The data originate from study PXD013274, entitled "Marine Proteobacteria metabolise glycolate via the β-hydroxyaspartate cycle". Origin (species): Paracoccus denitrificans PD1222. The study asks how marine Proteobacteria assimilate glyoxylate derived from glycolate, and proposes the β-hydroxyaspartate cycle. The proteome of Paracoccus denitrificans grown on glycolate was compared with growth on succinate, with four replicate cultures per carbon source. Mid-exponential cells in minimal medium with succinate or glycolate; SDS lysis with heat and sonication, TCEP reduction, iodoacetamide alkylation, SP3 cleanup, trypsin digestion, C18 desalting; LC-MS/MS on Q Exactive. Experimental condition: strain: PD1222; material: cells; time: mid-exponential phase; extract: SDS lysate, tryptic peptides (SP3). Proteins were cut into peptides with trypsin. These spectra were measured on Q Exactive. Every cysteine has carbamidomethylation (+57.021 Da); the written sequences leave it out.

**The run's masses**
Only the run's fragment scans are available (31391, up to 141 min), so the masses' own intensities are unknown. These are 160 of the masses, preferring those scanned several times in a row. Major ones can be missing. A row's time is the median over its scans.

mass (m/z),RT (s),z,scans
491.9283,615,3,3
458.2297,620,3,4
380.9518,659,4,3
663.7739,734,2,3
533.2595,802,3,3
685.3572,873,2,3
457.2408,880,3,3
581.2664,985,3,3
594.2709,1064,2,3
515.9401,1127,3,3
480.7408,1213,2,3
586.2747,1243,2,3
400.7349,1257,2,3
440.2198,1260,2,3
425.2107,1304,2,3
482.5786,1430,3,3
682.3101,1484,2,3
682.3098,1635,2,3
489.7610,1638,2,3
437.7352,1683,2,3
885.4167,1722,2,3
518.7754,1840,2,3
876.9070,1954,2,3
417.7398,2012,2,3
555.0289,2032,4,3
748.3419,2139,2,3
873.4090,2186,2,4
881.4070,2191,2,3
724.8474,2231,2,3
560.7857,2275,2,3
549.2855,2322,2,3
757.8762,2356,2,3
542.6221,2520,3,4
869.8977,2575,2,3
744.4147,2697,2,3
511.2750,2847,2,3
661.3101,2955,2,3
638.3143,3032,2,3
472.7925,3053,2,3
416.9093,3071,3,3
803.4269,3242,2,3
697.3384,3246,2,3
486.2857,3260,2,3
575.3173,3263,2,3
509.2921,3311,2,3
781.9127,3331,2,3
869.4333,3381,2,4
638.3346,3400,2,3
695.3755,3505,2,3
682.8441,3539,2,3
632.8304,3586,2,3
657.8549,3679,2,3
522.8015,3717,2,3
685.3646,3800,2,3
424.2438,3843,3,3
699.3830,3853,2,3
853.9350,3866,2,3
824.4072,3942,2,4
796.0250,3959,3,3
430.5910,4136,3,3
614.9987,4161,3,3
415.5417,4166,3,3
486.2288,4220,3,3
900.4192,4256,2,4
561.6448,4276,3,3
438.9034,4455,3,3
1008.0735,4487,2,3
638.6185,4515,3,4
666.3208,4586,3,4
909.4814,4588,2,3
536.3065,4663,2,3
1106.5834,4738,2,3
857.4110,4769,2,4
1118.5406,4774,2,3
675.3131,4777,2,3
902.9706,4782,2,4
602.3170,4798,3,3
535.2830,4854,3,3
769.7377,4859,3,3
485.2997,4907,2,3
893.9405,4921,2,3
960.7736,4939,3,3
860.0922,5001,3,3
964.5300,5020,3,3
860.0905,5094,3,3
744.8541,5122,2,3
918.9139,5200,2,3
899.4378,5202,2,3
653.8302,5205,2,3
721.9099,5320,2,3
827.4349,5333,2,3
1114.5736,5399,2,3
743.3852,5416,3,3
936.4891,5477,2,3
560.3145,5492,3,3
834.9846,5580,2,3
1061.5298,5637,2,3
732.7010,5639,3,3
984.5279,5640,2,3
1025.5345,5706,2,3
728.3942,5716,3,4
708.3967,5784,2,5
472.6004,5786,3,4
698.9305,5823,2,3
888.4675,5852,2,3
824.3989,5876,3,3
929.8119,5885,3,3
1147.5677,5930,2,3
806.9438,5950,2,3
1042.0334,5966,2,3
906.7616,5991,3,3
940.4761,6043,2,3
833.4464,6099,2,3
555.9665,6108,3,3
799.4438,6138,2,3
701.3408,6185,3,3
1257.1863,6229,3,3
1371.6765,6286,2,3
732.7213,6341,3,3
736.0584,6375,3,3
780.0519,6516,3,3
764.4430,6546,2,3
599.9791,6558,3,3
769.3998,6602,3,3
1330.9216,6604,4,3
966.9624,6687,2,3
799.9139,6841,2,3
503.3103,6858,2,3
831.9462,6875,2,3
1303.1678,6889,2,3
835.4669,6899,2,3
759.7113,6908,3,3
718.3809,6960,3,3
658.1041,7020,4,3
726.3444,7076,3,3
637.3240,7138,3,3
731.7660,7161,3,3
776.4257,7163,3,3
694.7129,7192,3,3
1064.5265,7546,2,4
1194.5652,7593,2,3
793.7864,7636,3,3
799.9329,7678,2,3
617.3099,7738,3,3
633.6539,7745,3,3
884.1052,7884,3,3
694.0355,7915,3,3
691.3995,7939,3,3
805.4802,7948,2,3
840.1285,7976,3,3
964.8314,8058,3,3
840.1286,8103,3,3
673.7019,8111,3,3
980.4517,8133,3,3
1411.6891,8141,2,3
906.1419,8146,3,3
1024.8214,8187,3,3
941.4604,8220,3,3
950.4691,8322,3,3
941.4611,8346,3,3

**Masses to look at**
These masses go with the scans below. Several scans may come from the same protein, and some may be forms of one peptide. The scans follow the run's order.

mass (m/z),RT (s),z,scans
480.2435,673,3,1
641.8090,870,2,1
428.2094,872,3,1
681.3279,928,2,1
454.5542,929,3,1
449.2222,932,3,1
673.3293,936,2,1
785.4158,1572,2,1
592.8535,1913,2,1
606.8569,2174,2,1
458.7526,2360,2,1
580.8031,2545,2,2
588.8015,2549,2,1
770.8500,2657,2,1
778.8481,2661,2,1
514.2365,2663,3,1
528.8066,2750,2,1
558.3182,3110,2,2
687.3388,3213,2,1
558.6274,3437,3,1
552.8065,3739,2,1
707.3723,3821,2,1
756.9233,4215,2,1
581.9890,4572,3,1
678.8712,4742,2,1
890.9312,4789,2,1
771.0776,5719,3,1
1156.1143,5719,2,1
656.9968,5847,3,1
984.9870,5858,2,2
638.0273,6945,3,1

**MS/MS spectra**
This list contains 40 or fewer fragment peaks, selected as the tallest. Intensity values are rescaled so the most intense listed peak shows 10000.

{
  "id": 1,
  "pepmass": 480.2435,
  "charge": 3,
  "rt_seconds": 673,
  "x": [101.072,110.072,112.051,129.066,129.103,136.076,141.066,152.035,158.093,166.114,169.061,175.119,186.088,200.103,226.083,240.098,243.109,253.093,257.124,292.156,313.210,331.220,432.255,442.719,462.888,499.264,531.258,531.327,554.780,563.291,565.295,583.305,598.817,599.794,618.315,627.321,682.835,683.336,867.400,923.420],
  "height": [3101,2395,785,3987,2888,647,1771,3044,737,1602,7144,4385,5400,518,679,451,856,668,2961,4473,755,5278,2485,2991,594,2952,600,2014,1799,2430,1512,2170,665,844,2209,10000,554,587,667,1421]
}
Sequence: GQGAQLSVDHDRR (99%)
From: Alanine--tRNA ligase (alaS, A1AZL6)
Peak labels:
101.072: Q immonium
110.072: H immonium
129.066: int GA
158.093: a_2
166.114: y_2^2
169.061: b_2-17
175.119: y_1
186.088: b_2
200.103: int AQ
226.083: b_3-17
243.109: b_3
253.093: int DH
257.124: int QGA
292.156: y_4^2
313.210: y_2-18
331.220: y_2
442.719: y_7^2
499.264: y_8^2
554.780: y_9-17^2
563.291: y_9^2
565.295: y_4-18
583.305: y_4
618.315: y_11-18^2
627.321: y_11^2
682.835: y_12-17^2
683.336: y_12-17^2 iso1
867.400: y_7-17

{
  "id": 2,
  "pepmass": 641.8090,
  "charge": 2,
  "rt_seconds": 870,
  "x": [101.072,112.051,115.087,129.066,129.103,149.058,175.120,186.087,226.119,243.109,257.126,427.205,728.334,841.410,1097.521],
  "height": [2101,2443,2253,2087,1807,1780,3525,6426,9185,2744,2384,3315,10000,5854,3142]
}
Against scan 1, this peptide measures about 156.11 Da lighter. The peaks in common include that scan's b_2, b_3 and y_1. Moved by the same mass: that scan's y_4 to 427.205 (y_3 here).
Sequence: GQGAQLSVDHDR (99%)
From: Alanine--tRNA ligase (alaS, A1AZL6)
Peak labels:
101.072: Q immonium
129.066: int GA
175.120: y_1
186.087: b_2
243.109: b_3
257.126: int QGA
427.205: y_3
728.334: y_6
841.410: y_7
1097.521: y_10

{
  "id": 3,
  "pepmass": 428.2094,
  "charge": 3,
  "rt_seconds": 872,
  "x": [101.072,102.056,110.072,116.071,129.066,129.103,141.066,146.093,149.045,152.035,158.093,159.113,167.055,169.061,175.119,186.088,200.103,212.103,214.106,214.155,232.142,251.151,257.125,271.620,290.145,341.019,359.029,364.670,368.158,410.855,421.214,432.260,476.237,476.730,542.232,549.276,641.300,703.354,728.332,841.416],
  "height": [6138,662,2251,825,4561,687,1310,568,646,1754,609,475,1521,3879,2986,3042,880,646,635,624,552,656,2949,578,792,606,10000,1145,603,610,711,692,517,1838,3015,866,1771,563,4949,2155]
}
The same neutral mass as scan 2, in a different charge state and at about the same time. Shared peaks include scan 2's b_2, y_1, y_6 and y_7.
Sequence: GQGAQLSVDHDR (99%)
From: Alanine--tRNA ligase (alaS, A1AZL6)
Peak labels:
101.072: Q immonium
110.072: H immonium
129.066: int GA
158.093: a_2
169.061: b_2-17
175.119: y_1
186.088: b_2
200.103: int AQ
214.106: y_3^2
257.125: int QGA
271.620: y_4^2
290.145: y_2
364.670: y_6^2
421.214: y_7^2
476.237: y_8-18^2
476.730: y_8-17^2
542.232: y_4
549.276: y_10^2
641.300: y_5
728.332: y_6
841.416: y_7

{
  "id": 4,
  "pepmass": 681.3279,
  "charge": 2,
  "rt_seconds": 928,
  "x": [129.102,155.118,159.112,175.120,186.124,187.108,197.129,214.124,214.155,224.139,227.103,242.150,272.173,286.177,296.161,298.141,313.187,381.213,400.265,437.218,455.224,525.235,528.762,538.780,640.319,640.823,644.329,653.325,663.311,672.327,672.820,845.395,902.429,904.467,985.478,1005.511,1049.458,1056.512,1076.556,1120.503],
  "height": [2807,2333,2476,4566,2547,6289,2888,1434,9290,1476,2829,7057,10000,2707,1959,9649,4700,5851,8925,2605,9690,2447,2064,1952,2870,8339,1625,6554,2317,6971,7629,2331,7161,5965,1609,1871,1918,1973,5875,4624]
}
Sequence: QLAM(ox)GGGSEDKPR (99%)
From: Alanine--tRNA ligase (alaS, A1AZL6)
Peak labels:
175.120: y_1
214.155: a_2
224.139: b_2-18
242.150: b_2
272.173: y_2
296.161: b_3-17
313.187: b_3
400.265: y_3
525.235: y_10^2
644.329: y_5
672.327: p-18^2
672.820: p-17^2
845.395: y_8
902.429: y_9
1049.458: y_10
1120.503: y_11

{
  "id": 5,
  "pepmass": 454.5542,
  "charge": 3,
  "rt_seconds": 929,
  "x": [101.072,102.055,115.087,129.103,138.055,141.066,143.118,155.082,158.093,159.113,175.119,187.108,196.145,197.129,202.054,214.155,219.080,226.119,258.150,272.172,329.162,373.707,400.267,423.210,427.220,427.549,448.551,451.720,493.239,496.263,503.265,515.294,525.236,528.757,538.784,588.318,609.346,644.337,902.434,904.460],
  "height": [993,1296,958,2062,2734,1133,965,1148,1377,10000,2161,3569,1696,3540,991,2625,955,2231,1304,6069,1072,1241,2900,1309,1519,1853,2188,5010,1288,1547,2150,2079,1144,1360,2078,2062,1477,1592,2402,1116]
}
The same neutral mass as scan 4, at another charge and at about the same time. Recurring here: scan 4's y_1, y_2, y_3, y_5, y_9 and y_10^2.
Sequence: QLAM(ox)GGGSEDKPR (99%)
From: Alanine--tRNA ligase (alaS, A1AZL6)
Peak labels:
101.072: a_1
102.055: E immonium
158.093: y_1-17
175.119: y_1
214.155: a_2
258.150: y_4^2
272.172: y_2
400.267: y_3
423.210: y_8^2
448.551: p-18^3
451.720: y_9^2
493.239: y_10-64^2
515.294: y_4
525.236: y_10^2
644.337: y_5
902.434: y_9

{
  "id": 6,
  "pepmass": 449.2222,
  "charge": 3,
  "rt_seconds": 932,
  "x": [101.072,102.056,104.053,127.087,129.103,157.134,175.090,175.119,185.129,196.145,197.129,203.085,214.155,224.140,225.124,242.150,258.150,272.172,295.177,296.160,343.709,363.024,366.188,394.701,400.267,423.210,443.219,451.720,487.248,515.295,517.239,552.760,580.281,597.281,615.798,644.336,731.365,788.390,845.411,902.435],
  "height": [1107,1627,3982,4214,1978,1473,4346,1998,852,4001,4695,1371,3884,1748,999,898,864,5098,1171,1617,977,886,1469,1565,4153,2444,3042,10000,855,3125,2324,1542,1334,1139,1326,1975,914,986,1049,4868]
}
Compared with scan 5, this peptide measures about 16.00 Da lighter. Shared peaks include that scan's y_2, y_3, y_4, y_4^2, y_5, y_8^2, y_9 and y_9^2. Shifted by that mass, divided by the ion's charge: that scan's y_10^2 to 517.239.
Sequence: QLAMGGGSEDKPR (99%)
From: Alanine--tRNA ligase (alaS, A1AZL6)
Peak labels:
101.072: a_1
102.056: E immonium
104.053: M immonium
157.134: int LA-28
175.090: int AM-28
175.119: y_1
185.129: int LA
203.085: int AM
214.155: a_2
224.140: b_2-18
225.124: b_2-17
242.150: b_2
258.150: y_4^2
272.172: y_2
295.177: b_3-18
296.160: b_3-17
366.188: y_6^2
394.701: y_7^2
400.267: y_3
423.210: y_8^2
443.219: p-18^3
451.720: y_9^2
515.295: y_4
517.239: y_10^2
552.760: y_11^2
597.281: b_7-18
644.336: y_5
731.365: y_6
788.390: y_7
845.411: y_8
902.435: y_9

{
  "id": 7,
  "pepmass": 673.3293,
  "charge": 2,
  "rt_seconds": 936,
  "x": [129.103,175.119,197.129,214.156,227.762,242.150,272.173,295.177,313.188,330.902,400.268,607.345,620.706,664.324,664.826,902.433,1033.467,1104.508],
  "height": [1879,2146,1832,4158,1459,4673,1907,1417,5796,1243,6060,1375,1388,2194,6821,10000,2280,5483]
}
Same neutral mass as scan 6, in a different charge state and at about the same time. The peaks in common include that scan's b_2, y_1, y_2, y_3 and y_9.
Sequence: QLAMGGGSEDKPR (99%)
From: Alanine--tRNA ligase (alaS, A1AZL6)
Peak labels:
175.119: y_1
214.156: a_2
242.150: b_2
272.173: y_2
295.177: b_3-18
313.188: b_3
400.268: y_3
664.324: p-18^2
902.433: y_9
1033.467: y_10
1104.508: y_11

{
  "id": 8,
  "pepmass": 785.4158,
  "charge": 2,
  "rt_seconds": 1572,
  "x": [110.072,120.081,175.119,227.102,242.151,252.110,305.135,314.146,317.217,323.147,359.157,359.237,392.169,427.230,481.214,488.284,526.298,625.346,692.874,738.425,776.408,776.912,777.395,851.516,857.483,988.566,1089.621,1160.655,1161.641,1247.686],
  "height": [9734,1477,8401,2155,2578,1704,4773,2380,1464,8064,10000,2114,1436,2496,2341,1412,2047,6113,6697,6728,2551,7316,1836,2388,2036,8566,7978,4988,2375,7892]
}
Sequence: ANHSATHLLHEALR (99%)
From: Alanine--tRNA ligase (alaS, A1AZL6)
Peak labels:
110.072: H immonium
175.119: y_1
252.110: int NH
305.135: b_3-18
323.147: b_3
359.237: y_3
392.169: b_4-18
481.214: b_5
488.284: y_4
625.346: y_5
692.874: y_12^2
738.425: y_6
776.408: p-18^2
776.912: p-17^2
851.516: y_7
988.566: y_8
1089.621: y_9
1160.655: y_10
1247.686: y_11

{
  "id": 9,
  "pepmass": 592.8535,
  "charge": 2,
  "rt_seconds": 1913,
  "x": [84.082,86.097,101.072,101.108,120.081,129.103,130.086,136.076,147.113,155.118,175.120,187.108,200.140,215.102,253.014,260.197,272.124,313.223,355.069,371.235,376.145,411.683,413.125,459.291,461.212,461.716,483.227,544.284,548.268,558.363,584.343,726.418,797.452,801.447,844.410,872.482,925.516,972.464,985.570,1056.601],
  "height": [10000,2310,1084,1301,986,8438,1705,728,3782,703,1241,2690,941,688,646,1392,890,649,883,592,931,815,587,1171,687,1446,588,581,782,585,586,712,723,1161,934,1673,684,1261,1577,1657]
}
Sequence: KALANEVAQLK (99%)
From: Alanine--tRNA ligase (alaS, A1AZL6)
Peak labels:
84.082: K-17 immonium
86.097: L/I immonium
101.072: Q immonium
101.108: a_1
129.103: y_1-18
130.086: y_1-17
147.113: y_1
200.140: b_2
260.197: y_2
313.223: b_3
459.291: y_4
558.363: y_5
584.343: p-17^2
726.418: b_7
797.452: b_8
801.447: y_7
872.482: y_8
925.516: b_9
985.570: y_9
1056.601: y_10

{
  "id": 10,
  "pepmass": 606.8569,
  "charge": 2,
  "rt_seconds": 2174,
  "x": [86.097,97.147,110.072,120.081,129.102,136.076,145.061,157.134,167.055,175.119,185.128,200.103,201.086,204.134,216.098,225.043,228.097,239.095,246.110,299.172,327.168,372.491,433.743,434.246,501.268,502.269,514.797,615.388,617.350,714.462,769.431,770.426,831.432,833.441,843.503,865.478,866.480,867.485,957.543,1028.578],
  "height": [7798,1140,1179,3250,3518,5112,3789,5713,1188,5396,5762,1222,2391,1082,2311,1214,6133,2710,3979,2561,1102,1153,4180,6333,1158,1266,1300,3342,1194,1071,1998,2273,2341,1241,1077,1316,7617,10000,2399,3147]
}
Sequence: ALANEVAQLKR (99%)
From: Alanine--tRNA ligase (alaS, A1AZL6)
Peak labels:
86.097: L/I immonium
157.134: a_2
175.119: y_1
185.128: b_2
299.172: int LAN
514.797: y_9^2
615.388: y_5
714.462: y_6
843.503: y_7
957.543: y_8
1028.578: y_9

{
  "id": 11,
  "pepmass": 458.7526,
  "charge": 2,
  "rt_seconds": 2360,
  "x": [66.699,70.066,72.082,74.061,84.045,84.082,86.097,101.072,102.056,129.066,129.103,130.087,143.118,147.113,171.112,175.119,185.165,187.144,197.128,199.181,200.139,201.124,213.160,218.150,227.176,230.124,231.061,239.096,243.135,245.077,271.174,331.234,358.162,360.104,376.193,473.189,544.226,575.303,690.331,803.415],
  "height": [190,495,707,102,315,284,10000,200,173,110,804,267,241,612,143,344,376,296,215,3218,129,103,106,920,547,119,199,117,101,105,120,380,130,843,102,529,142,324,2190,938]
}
Sequence: LLDDELAK (99%)
From: Alanine--tRNA ligase (alaS, A1AZL6)
Peak labels:
84.045: E-18 immonium
84.082: K-17 immonium
86.097: L/I immonium
102.056: E immonium
129.103: y_1-18
130.087: y_1-17
147.113: y_1
199.181: a_2
200.139: y_2-18
201.124: y_2-17
218.150: y_2
227.176: b_2
231.061: int DD
243.135: int EL
245.077: int DE
331.234: y_3
358.162: int DEL
360.104: int DDE
473.189: int LDDE
575.303: y_5
690.331: y_6
803.415: y_7

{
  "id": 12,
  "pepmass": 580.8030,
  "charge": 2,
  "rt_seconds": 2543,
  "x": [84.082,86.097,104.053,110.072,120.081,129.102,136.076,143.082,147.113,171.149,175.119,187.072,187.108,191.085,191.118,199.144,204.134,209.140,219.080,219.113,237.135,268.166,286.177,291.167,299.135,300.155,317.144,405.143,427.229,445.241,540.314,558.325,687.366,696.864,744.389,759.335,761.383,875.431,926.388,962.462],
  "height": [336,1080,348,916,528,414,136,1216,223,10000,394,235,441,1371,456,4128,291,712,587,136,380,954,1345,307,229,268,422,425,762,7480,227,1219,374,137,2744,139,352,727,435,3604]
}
Sequence: VVSMGELPGSGK (99%)
From: Alanine--tRNA ligase (alaS, A1AZL6)
Peak labels:
84.082: K-17 immonium
86.097: L/I immonium
104.053: M immonium
129.102: y_1-18
147.113: y_1
171.149: a_2
187.072: int GE
187.108: y_2-17
191.085: int SM-28
199.144: b_2
204.134: y_2
219.080: int SM
268.166: b_3-18
286.177: b_3
291.167: y_3
299.135: int PGSG
300.155: int GEL
405.143: int SMGE
427.229: y_5-18
445.241: y_5
540.314: y_6-18
558.325: y_6
687.366: y_7
744.389: y_8
875.431: y_9
962.462: y_10

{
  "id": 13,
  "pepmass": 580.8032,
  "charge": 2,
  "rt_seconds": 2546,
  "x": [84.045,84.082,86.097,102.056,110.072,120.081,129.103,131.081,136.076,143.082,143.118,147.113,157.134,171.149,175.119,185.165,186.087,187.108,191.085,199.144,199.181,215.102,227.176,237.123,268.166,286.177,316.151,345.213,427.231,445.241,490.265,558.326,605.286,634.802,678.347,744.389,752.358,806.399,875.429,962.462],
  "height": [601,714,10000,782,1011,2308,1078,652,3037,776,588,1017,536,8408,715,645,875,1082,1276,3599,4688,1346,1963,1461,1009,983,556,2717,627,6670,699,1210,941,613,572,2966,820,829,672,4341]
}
Same precursor as scan 12 and at about the same time. Recurring here: scan 12's b_2, b_3, y_1, y_5, y_6, y_8, y_9 and y_10.
Sequence: VVSMGELPGSGK (99%)
From: Alanine--tRNA ligase (alaS, A1AZL6)
Peak labels:
84.045: E-18 immonium
84.082: K-17 immonium
86.097: L/I immonium
102.056: E immonium
129.103: y_1-18
147.113: y_1
171.149: a_2
187.108: y_2-17
199.144: b_2
268.166: b_3-18
286.177: b_3
427.231: y_5-18
445.241: y_5
558.326: y_6
744.389: y_8
875.429: y_9
962.462: y_10

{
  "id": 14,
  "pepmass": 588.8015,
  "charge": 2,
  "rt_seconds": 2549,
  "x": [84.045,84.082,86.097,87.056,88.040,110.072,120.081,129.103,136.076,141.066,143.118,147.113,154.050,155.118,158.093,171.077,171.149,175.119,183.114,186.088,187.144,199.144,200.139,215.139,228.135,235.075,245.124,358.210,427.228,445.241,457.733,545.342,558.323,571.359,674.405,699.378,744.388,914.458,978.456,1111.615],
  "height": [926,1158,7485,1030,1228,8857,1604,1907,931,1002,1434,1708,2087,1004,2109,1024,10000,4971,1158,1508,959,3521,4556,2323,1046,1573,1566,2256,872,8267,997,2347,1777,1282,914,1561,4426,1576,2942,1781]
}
Compared with scan 13, the neutral mass is about 16.00 Da heavier. Recurring here: that scan's b_2, y_1, y_5, y_6 and y_8. Moved by the same mass: scan 13's y_10 to 978.456.
Sequence: VVSM(ox)GELPGSGK (90%)
From: Alanine--tRNA ligase (alaS, A1AZL6)
Peak labels:
84.045: E-18 immonium
84.082: K-17 immonium
86.097: L/I immonium
129.103: y_1-18
147.113: y_1
171.149: a_2
199.144: b_2
235.075: int SM(ox)
427.228: y_5-18
445.241: y_5
558.323: y_6
744.388: y_8
914.458: y_10-64
978.456: y_10

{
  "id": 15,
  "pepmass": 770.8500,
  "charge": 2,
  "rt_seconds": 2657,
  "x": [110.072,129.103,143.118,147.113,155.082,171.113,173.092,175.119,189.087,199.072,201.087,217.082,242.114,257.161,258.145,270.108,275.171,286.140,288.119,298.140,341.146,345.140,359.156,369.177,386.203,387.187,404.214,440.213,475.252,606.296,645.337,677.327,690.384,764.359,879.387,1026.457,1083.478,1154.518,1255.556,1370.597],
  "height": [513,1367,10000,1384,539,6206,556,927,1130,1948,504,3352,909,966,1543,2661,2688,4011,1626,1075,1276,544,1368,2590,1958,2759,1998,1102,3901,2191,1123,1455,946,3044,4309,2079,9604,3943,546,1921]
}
Sequence: AVDTAGFDSAMAEQK (99%)
From: Alanine--tRNA ligase (alaS, A1AZL6)
Peak labels:
129.103: y_1-18
143.118: a_2
147.113: y_1
155.082: int TA-18
171.113: b_2
173.092: int TA
189.087: int DT-28
199.072: int DT-18
201.087: int AE
217.082: int DT
257.161: y_2-18
258.145: a_3
270.108: int DTA-18
275.171: y_2
286.140: b_3
288.119: int DTA
345.140: int DTAG
369.177: b_4-18
386.203: y_3-18
387.187: b_4
404.214: y_3
440.213: b_5-18
475.252: y_4
606.296: y_5
677.327: y_6
764.359: y_7
879.387: y_8
1026.457: y_9
1083.478: y_10
1154.518: y_11
1255.556: y_12
1370.597: y_13

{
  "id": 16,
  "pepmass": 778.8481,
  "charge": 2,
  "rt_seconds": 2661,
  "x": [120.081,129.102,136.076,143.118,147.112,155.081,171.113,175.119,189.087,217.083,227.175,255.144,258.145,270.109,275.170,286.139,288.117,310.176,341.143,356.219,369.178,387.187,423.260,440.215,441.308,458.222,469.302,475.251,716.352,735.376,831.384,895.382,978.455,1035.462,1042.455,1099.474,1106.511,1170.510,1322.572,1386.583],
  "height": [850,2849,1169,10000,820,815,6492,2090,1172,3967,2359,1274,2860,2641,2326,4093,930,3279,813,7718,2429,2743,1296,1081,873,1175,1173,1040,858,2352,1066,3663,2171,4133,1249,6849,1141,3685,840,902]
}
Against scan 15, the neutral mass is about 16.00 Da heavier. Shared peaks include scan 15's b_2, b_3, b_4, y_1, y_2 and y_4. Moved by the same mass: that scan's y_8 to 895.382, y_9 to 1042.455, y_10 to 1099.474, y_11 to 1170.510, y_13 to 1386.583.
Sequence: AVDTAGFDSAM(ox)AEQK (99%)
From: Alanine--tRNA ligase (alaS, A1AZL6)
Peak labels:
120.081: F immonium
129.102: y_1-18
143.118: a_2
147.112: y_1
171.113: b_2
189.087: int DT-28
217.083: int DT
258.145: a_3
270.109: int DTA-18
275.170: y_2
286.139: b_3
288.117: int DTA
369.178: b_4-18
387.187: b_4
440.215: b_5-18
458.222: b_5
475.251: y_4
716.352: y_7-64
831.384: y_8-64
895.382: y_8
978.455: y_9-64
1042.455: y_9
1099.474: y_10
1106.511: y_11-64
1170.510: y_11
1386.583: y_13

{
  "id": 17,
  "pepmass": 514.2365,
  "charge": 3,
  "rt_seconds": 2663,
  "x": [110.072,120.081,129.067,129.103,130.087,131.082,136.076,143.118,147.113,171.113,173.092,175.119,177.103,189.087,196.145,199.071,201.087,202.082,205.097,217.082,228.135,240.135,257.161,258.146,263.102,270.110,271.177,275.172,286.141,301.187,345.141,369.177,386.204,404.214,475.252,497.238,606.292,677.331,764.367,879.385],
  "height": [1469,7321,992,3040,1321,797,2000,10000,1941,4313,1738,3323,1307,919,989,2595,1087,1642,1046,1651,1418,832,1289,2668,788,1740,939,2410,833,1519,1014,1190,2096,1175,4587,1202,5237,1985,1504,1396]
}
Same neutral mass as scan 15, in a different charge state and at about the same time. The peaks in common include scan 15's y_1, y_2, y_3, y_4, y_5, y_6, y_7 and y_8.
Sequence: AVDTAGFDSAMAEQK (99%)
From: Alanine--tRNA ligase (alaS, A1AZL6)
Peak labels:
120.081: F immonium
129.067: int AG
129.103: y_1-18
130.087: y_1-17
143.118: a_2
147.113: y_1
171.113: b_2
173.092: int TA
177.103: int GF-28
189.087: int DT-28
199.071: int DT-18
201.087: int AE
205.097: int GF
217.082: int DT
257.161: y_2-18
258.146: a_3
263.102: int FD
275.172: y_2
286.141: b_3
345.141: int DTAG
369.177: b_4-18
386.204: y_3-18
404.214: y_3
475.252: y_4
497.238: b_6-18
606.292: y_5
677.331: y_6
764.367: y_7
879.385: y_8

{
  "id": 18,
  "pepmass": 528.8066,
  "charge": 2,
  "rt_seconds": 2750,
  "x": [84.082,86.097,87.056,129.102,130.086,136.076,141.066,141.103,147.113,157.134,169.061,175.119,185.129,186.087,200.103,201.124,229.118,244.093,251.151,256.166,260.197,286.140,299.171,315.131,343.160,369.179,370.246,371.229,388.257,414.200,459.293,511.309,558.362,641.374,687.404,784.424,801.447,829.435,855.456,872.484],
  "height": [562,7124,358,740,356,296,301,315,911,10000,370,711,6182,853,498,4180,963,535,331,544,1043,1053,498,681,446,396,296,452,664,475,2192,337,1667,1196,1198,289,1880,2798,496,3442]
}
Against scan 9, this peptide measures about 128.09 Da lighter. Shared peaks include scan 9's y_1, y_2, y_4, y_5, y_7 and y_8. Shifted by that mass: that scan's b_3 to 185.129 (b_2 here).
Sequence: ALANEVAQLK (99%)
From: Alanine--tRNA ligase (alaS, A1AZL6)
Peak labels:
84.082: K-17 immonium
86.097: L/I immonium
87.056: N immonium
129.102: y_1-18
130.086: y_1-17
147.113: y_1
157.134: a_2
185.129: b_2
186.087: int AN
200.103: int AQ
201.124: int EV-28
229.118: int EV
244.093: int NE
256.166: b_3
260.197: y_2
299.171: int LAN
315.131: int ANE
343.160: int NEV
370.246: y_3-18
371.229: y_3-17
388.257: y_3
414.200: int ANEV
459.293: y_4
558.362: y_5
687.404: y_6
784.424: y_7-17
801.447: y_7
855.456: y_8-17
872.484: y_8

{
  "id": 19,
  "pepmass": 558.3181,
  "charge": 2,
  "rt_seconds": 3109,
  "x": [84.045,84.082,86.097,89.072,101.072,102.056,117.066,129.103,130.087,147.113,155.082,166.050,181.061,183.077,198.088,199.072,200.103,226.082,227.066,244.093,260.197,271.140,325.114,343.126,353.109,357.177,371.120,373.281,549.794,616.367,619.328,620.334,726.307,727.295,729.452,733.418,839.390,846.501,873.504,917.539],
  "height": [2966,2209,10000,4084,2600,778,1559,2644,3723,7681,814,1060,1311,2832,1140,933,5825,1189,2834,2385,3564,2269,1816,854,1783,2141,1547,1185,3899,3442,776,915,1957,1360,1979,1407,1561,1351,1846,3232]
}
Sequence: AQALIEETLK (99%)
From: Alanine--tRNA ligase (alaS, A1AZL6)
Peak labels:
84.045: E-18 immonium
84.082: K-17 immonium
86.097: L/I immonium
101.072: Q immonium
102.056: E immonium
129.103: y_1-18
130.087: y_1-17
147.113: y_1
183.077: b_2-17
200.103: b_2
260.197: y_2
271.140: b_3
619.328: y_5
Apparently also in the isolation window: QDGSLNELIK/2 at m/z 558.80, with b_2 244.093, y_3 373.281, y_5 616.367, y_6 729.452, y_8 873.504

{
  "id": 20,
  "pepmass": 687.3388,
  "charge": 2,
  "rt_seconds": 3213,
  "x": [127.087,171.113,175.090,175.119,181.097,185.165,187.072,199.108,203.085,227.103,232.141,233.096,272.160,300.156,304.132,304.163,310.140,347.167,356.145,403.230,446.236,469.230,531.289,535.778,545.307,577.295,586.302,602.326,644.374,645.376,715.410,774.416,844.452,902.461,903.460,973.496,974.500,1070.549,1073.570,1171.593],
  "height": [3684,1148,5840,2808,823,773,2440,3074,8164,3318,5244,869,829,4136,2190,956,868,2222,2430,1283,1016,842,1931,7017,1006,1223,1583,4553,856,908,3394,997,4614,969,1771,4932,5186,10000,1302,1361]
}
Sequence: AMTPEELAQVER (99%)
From: Alanine--tRNA ligase (alaS, A1AZL6)
Peak labels:
171.113: int TP-28
175.090: a_2
175.119: y_1
181.097: int TP-18
199.108: int TP
203.085: b_2
227.103: int PE
233.096: int MT
304.132: b_3
304.163: y_2
356.145: int PEE
403.230: y_3
469.230: int PEEL
531.289: y_4
535.778: y_9^2
577.295: y_10-18^2
586.302: y_10^2
602.326: y_5
715.410: y_6
844.452: y_7
973.496: y_8
974.500: y_8 iso1
1070.549: y_9
1171.593: y_10

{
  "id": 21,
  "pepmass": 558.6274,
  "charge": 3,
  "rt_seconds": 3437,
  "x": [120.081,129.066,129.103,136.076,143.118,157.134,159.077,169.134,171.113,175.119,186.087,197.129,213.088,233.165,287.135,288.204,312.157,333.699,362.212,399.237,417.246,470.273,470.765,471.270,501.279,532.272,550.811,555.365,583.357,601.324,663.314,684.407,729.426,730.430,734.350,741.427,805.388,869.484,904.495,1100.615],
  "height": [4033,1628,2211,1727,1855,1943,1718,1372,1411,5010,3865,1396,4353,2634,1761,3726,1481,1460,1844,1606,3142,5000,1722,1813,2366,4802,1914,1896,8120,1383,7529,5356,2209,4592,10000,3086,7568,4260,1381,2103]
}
Sequence: RIEALTGQAAMDELR (99%)
From: Alanine--tRNA ligase (alaS, A1AZL6)
Peak labels:
159.077: int TG
175.119: y_1
186.087: int GQ
287.135: int TGQ
288.204: y_2
333.699: b_6-18^2
362.212: b_7-18^2
399.237: b_3
417.246: y_3
470.273: b_4
470.765: b_9^2
471.270: b_9^2 iso1
532.272: y_4
555.365: a_5
583.357: b_5
663.314: y_5
684.407: b_6
734.350: y_6
741.427: b_7
805.388: y_7
869.484: b_8

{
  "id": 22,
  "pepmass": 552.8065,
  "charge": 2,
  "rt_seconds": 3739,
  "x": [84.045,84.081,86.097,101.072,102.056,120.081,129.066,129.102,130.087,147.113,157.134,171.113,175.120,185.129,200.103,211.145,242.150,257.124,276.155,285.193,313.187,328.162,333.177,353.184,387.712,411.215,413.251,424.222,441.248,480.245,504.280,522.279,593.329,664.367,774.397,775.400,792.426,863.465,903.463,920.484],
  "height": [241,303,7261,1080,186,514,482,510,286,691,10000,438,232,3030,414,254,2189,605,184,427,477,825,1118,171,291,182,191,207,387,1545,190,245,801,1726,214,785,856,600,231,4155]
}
Sequence: ALGAQALFGEK (50%) / AIGAQALFGEK (50%)
I/L variants: identical fragment masses.
From: Alanine--tRNA ligase (alaS, A1AZL6)
Peak labels (top candidate):
84.045: E-18 immonium
84.081: K-17 immonium
86.097: L/I immonium
101.072: Q immonium
102.056: E immonium
120.081: F immonium
129.066: int GA
129.102: y_1-18
130.087: y_1-17
147.113: y_1
157.134: a_2
171.113: int LG
185.129: b_2
200.103: int AQ
242.150: b_3
257.124: int GAQ
276.155: y_2
285.193: a_4
313.187: b_4
328.162: int GAQA
333.177: y_3
387.712: y_7-18^2
413.251: a_5
424.222: b_5-17
441.248: b_5
480.245: y_4
593.329: y_5
664.367: y_6
775.400: y_7-17
792.426: y_7
863.465: y_8
903.463: y_9-17
920.484: y_9

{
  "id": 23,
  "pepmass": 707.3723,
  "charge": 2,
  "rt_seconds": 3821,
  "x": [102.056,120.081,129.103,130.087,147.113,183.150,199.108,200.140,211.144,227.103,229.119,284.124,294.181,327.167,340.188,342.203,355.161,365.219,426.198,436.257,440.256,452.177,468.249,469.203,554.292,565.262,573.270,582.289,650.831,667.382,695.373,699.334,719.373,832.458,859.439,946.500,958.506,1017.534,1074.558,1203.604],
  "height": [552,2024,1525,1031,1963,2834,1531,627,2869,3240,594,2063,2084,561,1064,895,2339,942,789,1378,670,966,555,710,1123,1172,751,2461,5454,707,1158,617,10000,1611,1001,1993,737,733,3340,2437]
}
Sequence: LPEGANLPGEAAFK (99%)
From: Alanine--tRNA ligase (alaS, A1AZL6)
Peak labels:
102.056: E immonium
120.081: F immonium
129.103: y_1-18
130.087: y_1-17
147.113: y_1
183.150: a_2
199.108: int PE-28
211.144: b_2
227.103: int PE
284.124: int PEG
294.181: y_2
340.188: b_3
355.161: int PEGA
365.219: y_3
426.198: int PGEAA
436.257: y_4
468.249: b_5
469.203: int PEGAN
554.292: a_6
565.262: b_6-17
573.270: int PGEAAF
582.289: b_6
650.831: y_13^2
667.382: a_7
695.373: b_7
719.373: y_7
832.458: y_8
946.500: y_9
1017.534: y_10
1074.558: y_11
1203.604: y_12

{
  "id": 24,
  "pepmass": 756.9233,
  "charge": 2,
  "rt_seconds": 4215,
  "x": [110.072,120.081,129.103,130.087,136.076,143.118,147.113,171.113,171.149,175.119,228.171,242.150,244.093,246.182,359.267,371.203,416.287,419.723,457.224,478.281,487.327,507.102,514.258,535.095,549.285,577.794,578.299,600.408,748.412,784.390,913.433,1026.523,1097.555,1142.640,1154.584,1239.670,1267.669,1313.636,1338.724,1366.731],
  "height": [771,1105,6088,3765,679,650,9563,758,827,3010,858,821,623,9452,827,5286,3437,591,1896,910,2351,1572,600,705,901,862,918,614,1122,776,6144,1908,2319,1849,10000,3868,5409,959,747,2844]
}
Sequence: RVDGELNEIAGIVK (99%)
From: Alanine--tRNA ligase (alaS, A1AZL6)
Peak labels:
129.103: y_1-18
130.087: y_1-17
143.118: int GI-28
147.113: y_1
171.113: int GI
228.171: y_2-18
242.150: int IAG
244.093: int NE
246.182: y_2
359.267: y_3
371.203: b_3
416.287: y_4
457.224: b_8^2
487.327: y_5
549.285: b_10^2
577.794: b_11^2
578.299: b_11^2 iso1
600.408: y_6
748.412: p-17^2
784.390: b_7
913.433: b_8
1026.523: b_9
1097.555: b_10
1142.640: y_11
1154.584: b_11
1239.670: y_12-18
1267.669: b_12
1338.724: y_13-18
1366.731: b_13

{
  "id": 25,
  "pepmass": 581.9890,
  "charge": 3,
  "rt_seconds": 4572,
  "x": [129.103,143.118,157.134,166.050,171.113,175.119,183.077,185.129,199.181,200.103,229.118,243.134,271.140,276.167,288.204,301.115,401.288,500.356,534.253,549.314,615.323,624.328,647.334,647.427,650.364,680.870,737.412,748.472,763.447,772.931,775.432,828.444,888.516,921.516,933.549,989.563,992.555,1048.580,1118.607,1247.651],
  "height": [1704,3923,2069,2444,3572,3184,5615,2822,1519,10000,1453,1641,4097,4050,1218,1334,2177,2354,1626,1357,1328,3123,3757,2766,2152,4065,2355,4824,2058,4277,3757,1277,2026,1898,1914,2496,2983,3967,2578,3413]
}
Relative to scan 19, this peptide measures about 628.32 Da heavier. The peaks in common include that scan's b_2 and b_3. Shifted by that mass: that scan's y_1 to 775.432 (y_6 here), y_2 to 888.516 (y_7 here), y_5 to 1247.651 (y_10 here).
Sequence: AQALIEETLKLEETR (99%)
From: Alanine--tRNA ligase (alaS, A1AZL6)
Peak labels:
157.134: int AL-28
175.119: y_1
183.077: b_2-17
185.129: int AL
200.103: b_2
243.134: int IE
271.140: b_3
276.167: y_2
534.253: y_4
549.314: b_10^2
615.323: y_10-18^2
624.328: y_10^2
647.334: y_5
680.870: y_11^2
737.412: y_12^2
772.931: y_13^2
775.432: y_6
828.444: y_14-17^2
888.516: y_7
989.563: y_8
1118.607: y_9
1247.651: y_10
Apparently also in the isolation window: LDGQTFVIIR/2 at m/z 581.34, with b_2 229.118, y_2 288.204, y_3 401.288, y_4 500.356, y_5 647.427, y_6 748.472, y_8 933.549, y_9 1048.580

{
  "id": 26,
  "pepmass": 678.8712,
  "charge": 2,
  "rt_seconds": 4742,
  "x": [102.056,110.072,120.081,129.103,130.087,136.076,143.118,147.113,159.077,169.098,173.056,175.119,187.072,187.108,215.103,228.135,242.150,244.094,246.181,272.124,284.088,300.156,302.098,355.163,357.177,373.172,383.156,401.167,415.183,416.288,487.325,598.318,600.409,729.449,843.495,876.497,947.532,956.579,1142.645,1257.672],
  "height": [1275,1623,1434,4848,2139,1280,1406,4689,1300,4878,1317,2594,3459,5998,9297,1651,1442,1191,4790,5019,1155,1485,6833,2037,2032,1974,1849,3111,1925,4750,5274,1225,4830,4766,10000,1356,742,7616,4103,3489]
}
Compared with scan 24, this peptide measures about 156.10 Da lighter. The peaks in common include scan 24's y_1, y_2, y_4, y_5, y_6 and y_11. Moved by the same mass: scan 24's b_3 to 215.103 (b_2 here).
Sequence: VDGELNEIAGIVK (99%)
From: Alanine--tRNA ligase (alaS, A1AZL6)
Peak labels:
102.056: E immonium
129.103: y_1-18
130.087: y_1-17
147.113: y_1
159.077: int GE-28
173.056: int DG
187.072: int GE
187.108: a_2
215.103: b_2
228.135: int LN
242.150: int IAG
244.094: int NE
246.181: y_2
272.124: b_3
284.088: int DGE-18
300.156: int GEL
302.098: int DGE
357.177: int ELN
373.172: a_4
383.156: b_4-18
401.167: b_4
415.183: int DGEL
416.288: y_4
487.325: y_5
600.409: y_6
729.449: y_7
843.495: y_8
956.579: y_9
1142.645: y_11
1257.672: y_12

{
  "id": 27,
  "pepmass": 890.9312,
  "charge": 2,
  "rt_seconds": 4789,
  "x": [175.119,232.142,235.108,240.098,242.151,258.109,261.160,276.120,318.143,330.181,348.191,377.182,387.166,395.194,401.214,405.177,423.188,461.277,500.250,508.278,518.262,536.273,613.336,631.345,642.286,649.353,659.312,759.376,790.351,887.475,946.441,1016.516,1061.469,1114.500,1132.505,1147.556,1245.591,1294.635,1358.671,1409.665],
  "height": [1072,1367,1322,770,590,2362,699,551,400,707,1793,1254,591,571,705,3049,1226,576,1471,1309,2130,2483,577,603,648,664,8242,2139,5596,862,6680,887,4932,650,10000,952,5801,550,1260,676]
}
Sequence: STSFLIADGVMPSNEGR (50%) / STSFLLADGVMPSNEGR (50%)
I/L variants: identical fragment masses.
From: Alanine--tRNA ligase (alaS, A1AZL6)
Peak labels (top candidate):
175.119: y_1
232.142: y_2
235.108: int SF
258.109: b_3-18
261.160: int FL
276.120: b_3
330.181: int SFL-18
348.191: int SFL
395.194: a_4
405.177: b_4-18
423.188: b_4
461.277: int SFLI
508.278: a_5
518.262: b_5-18
536.273: b_5
631.345: b_6-18
642.286: y_6-17
649.353: b_6
659.312: y_6
790.351: y_7
946.441: y_9
1061.469: y_10
1114.500: y_11-18
1132.505: y_11
1245.591: y_12
1358.671: y_13

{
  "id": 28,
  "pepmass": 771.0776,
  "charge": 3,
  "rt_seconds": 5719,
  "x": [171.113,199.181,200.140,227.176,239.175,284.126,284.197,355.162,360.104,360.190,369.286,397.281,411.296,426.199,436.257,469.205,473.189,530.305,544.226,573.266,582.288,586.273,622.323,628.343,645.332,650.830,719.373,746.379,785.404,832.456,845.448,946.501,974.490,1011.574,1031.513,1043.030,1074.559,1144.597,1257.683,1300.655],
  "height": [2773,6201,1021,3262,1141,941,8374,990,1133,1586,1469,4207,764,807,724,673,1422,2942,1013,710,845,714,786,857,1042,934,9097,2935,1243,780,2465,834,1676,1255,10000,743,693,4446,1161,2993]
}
Relative to scan 23, the neutral mass is about 897.48 Da heavier. Recurring here: scan 23's y_4, y_7, y_8, y_9, y_11 and y_13^2.
Sequence: LLDDELAKLPEGANLPGEAAFK (90%)
From: Alanine--tRNA ligase (alaS, A1AZL6)
Peak labels:
199.181: a_2
227.176: b_2
284.126: int PEG
355.162: int PEGA
360.104: int DDE
360.190: y_7^2
426.199: int PGEAA
436.257: y_4
469.205: int PEGAN
473.189: int LDDE
573.266: int PGEAAF
582.288: int PEGANL
586.273: b_5
622.323: y_6
650.830: y_13^2
719.373: y_7
832.456: y_8
946.501: y_9
1011.574: b_9
1043.030: y_20^2
1074.559: y_11
1300.655: y_13

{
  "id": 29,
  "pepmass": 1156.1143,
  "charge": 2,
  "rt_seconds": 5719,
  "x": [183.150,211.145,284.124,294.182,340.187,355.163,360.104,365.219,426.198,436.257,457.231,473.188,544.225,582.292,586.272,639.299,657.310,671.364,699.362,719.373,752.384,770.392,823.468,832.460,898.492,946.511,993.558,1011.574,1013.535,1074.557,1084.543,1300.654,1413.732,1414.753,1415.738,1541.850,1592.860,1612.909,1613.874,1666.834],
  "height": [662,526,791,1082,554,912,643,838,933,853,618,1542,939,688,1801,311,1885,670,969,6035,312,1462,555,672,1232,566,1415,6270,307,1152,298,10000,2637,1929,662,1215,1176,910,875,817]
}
Same neutral mass as scan 28, in a different charge state and at about the same time. Recurring here: scan 28's b_5, b_9, y_4, y_7, y_8, y_9, y_11 and y_13.
Sequence: LLDDELAKLPEGANLPGEAAFK (99%)
From: Alanine--tRNA ligase (alaS, A1AZL6)
Peak labels:
183.150: int LP-28
211.145: int LP
284.124: int PEG
294.182: y_2
340.187: int LPE
355.163: int PEGA
360.104: int DDE
365.219: y_3
426.198: int PGEAA
436.257: y_4
457.231: b_4
473.188: int LDDE
582.292: int PEGANL
586.272: b_5
671.364: a_6
699.362: b_6
719.373: y_7
752.384: b_7-18
770.392: b_7
832.460: y_8
898.492: b_8
946.511: y_9
993.558: b_9-18
1011.574: b_9
1074.557: y_11
1300.654: y_13
1413.732: y_14
1541.850: y_15
1592.860: b_15

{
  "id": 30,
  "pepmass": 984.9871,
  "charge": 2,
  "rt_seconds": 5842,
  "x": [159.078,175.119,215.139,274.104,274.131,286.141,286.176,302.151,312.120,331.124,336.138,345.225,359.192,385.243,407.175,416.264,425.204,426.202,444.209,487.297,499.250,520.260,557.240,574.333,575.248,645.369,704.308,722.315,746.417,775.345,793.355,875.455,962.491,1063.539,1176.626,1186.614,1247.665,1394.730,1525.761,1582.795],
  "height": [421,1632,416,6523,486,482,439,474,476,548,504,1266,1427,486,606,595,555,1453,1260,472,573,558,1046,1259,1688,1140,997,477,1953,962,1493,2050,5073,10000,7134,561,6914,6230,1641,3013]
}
Sequence: TGDIGMFALTSETASAAGIR (99%)
From: Alanine--tRNA ligase (alaS, A1AZL6)
Peak labels:
159.078: b_2
175.119: y_1
215.139: int LT
274.104: b_3
286.141: int GDI
286.176: int ALT
302.151: int IGM
336.138: int GMF
345.225: y_3
407.175: int GMFA
416.264: y_4
426.202: b_5-18
444.209: b_5
487.297: y_5
557.240: b_6-18
574.333: y_6
575.248: b_6
645.369: y_7
704.308: b_7-18
722.315: b_7
746.417: y_8
775.345: b_8-18
793.355: b_8
875.455: y_9
962.491: y_10
1063.539: y_11
1176.626: y_12
1247.665: y_13
1394.730: y_14
1525.761: y_15
1582.795: y_16

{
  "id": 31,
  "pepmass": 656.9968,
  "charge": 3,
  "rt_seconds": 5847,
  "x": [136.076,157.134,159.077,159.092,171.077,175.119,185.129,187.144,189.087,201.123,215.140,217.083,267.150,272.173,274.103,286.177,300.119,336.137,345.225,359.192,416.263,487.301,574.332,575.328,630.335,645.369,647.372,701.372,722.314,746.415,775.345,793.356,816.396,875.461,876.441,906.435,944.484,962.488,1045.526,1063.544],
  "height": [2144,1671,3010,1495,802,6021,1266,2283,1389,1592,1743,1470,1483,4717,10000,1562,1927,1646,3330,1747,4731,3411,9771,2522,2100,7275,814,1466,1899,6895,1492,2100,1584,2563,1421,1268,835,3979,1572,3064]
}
Same neutral mass as scan 30, at another charge and at about the same time. Shared peaks include that scan's y_4, y_5, y_6, y_7, y_8, y_9, y_10 and y_11.
Sequence: TGDIGMFALTSETASAAGIR (99%)
From: Alanine--tRNA ligase (alaS, A1AZL6)
Peak labels:
157.134: int AL-28
159.077: b_2
171.077: int TS-18
175.119: y_1
185.129: int AL
187.144: int LT-28
189.087: int TS
215.140: int LT
217.083: int SE
274.103: b_3
286.177: int ALT
336.137: int GMF
345.225: y_3
416.263: y_4
487.301: y_5
574.332: y_6
645.369: y_7
722.314: b_7
746.415: y_8
775.345: b_8-18
793.356: b_8
875.461: y_9
906.435: b_9
944.484: y_10-18
962.488: y_10
1045.526: y_11-18
1063.544: y_11

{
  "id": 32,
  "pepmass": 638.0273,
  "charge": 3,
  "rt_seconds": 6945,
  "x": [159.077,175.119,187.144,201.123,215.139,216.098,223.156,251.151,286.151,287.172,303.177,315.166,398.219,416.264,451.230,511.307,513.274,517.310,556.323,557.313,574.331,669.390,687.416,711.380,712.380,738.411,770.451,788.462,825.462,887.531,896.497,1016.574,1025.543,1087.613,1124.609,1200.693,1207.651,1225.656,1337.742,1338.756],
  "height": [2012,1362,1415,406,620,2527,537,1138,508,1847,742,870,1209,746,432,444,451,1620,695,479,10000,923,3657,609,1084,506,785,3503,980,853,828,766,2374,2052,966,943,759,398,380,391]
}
Sequence: TGGVFIHIAEVTLGTIQR (99%)
From: Alanine--tRNA ligase (alaS, A1AZL6)
Peak labels:
159.077: b_2
175.119: y_1
187.144: int TL-28
201.123: int VT
215.139: int TL
216.098: b_3
223.156: int IH-28
251.151: int IH
286.151: y_2-17
287.172: a_4
303.177: y_2
315.166: b_4
398.219: int FIH
416.264: y_3
451.230: int HIAE
511.307: int FIHI
513.274: b_10^2
517.310: y_4
556.323: y_5-18
557.313: b_6-18
574.331: y_5
687.416: y_6
712.380: b_7
770.451: y_7-18
788.462: y_7
825.462: b_8
887.531: y_8
896.497: b_9
1016.574: y_9
1025.543: b_10
1087.613: y_10
1124.609: b_11
1200.693: y_11
1207.651: b_12-18
1225.656: b_12

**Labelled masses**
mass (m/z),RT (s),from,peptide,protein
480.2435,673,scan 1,GQGAQLSVDHDRR,alaS
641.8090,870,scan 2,GQGAQLSVDHDR,alaS
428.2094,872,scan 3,GQGAQLSVDHDR,alaS
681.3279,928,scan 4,QLAM(ox)GGGSEDKPR,alaS
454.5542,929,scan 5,QLAM(ox)GGGSEDKPR,alaS
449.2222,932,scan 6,QLAMGGGSEDKPR,alaS
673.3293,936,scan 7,QLAMGGGSEDKPR,alaS
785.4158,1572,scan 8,ANHSATHLLHEALR,alaS
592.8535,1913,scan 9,KALANEVAQLK,alaS
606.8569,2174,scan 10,ALANEVAQLKR,alaS
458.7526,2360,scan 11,LLDDELAK,alaS
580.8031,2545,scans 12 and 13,VVSMGELPGSGK,alaS
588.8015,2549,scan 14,VVSM(ox)GELPGSGK,alaS
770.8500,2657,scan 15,AVDTAGFDSAMAEQK,alaS
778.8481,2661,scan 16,AVDTAGFDSAM(ox)AEQK,alaS
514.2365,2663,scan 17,AVDTAGFDSAMAEQK,alaS
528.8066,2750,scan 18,ALANEVAQLK,alaS
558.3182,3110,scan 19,AQALIEETLK,alaS
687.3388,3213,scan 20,AMTPEELAQVER,alaS
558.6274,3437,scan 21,RIEALTGQAAMDELR,alaS
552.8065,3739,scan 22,ALGAQALFGEK (I or L uncertain),alaS
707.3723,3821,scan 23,LPEGANLPGEAAFK,alaS
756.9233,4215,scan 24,RVDGELNEIAGIVK,alaS
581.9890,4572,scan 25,AQALIEETLKLEETR,alaS
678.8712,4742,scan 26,VDGELNEIAGIVK,alaS
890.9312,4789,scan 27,STSFLIADGVMPSNEGR (I or L uncertain),alaS
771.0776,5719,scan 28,LLDDELAKLPEGANLPGEAAFK,alaS
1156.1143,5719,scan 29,LLDDELAKLPEGANLPGEAAFK,alaS
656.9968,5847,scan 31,TGDIGMFALTSETASAAGIR,alaS
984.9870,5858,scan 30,TGDIGMFALTSETASAAGIR,alaS
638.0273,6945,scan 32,TGGVFIHIAEVTLGTIQR,alaS

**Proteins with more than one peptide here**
- Scans 1, 2, 3, 4, 5, 6, 7, 8, 9, 10, 11, 12, 13, 14, 15, 16, 17, 18, 19, 20, 21, 22, 23, 24, 25, 26, 27, 28, 29, 30, 31 and 32: 22 peptides of Alanine--tRNA ligase (alaS, A1AZL6). These scans cover residues 282-298, 344-358, 369-390, 412-426, 526-556, 561-574, 602-613, 637-647, 654-665, 685-733 and 751-775 of its 885 residues.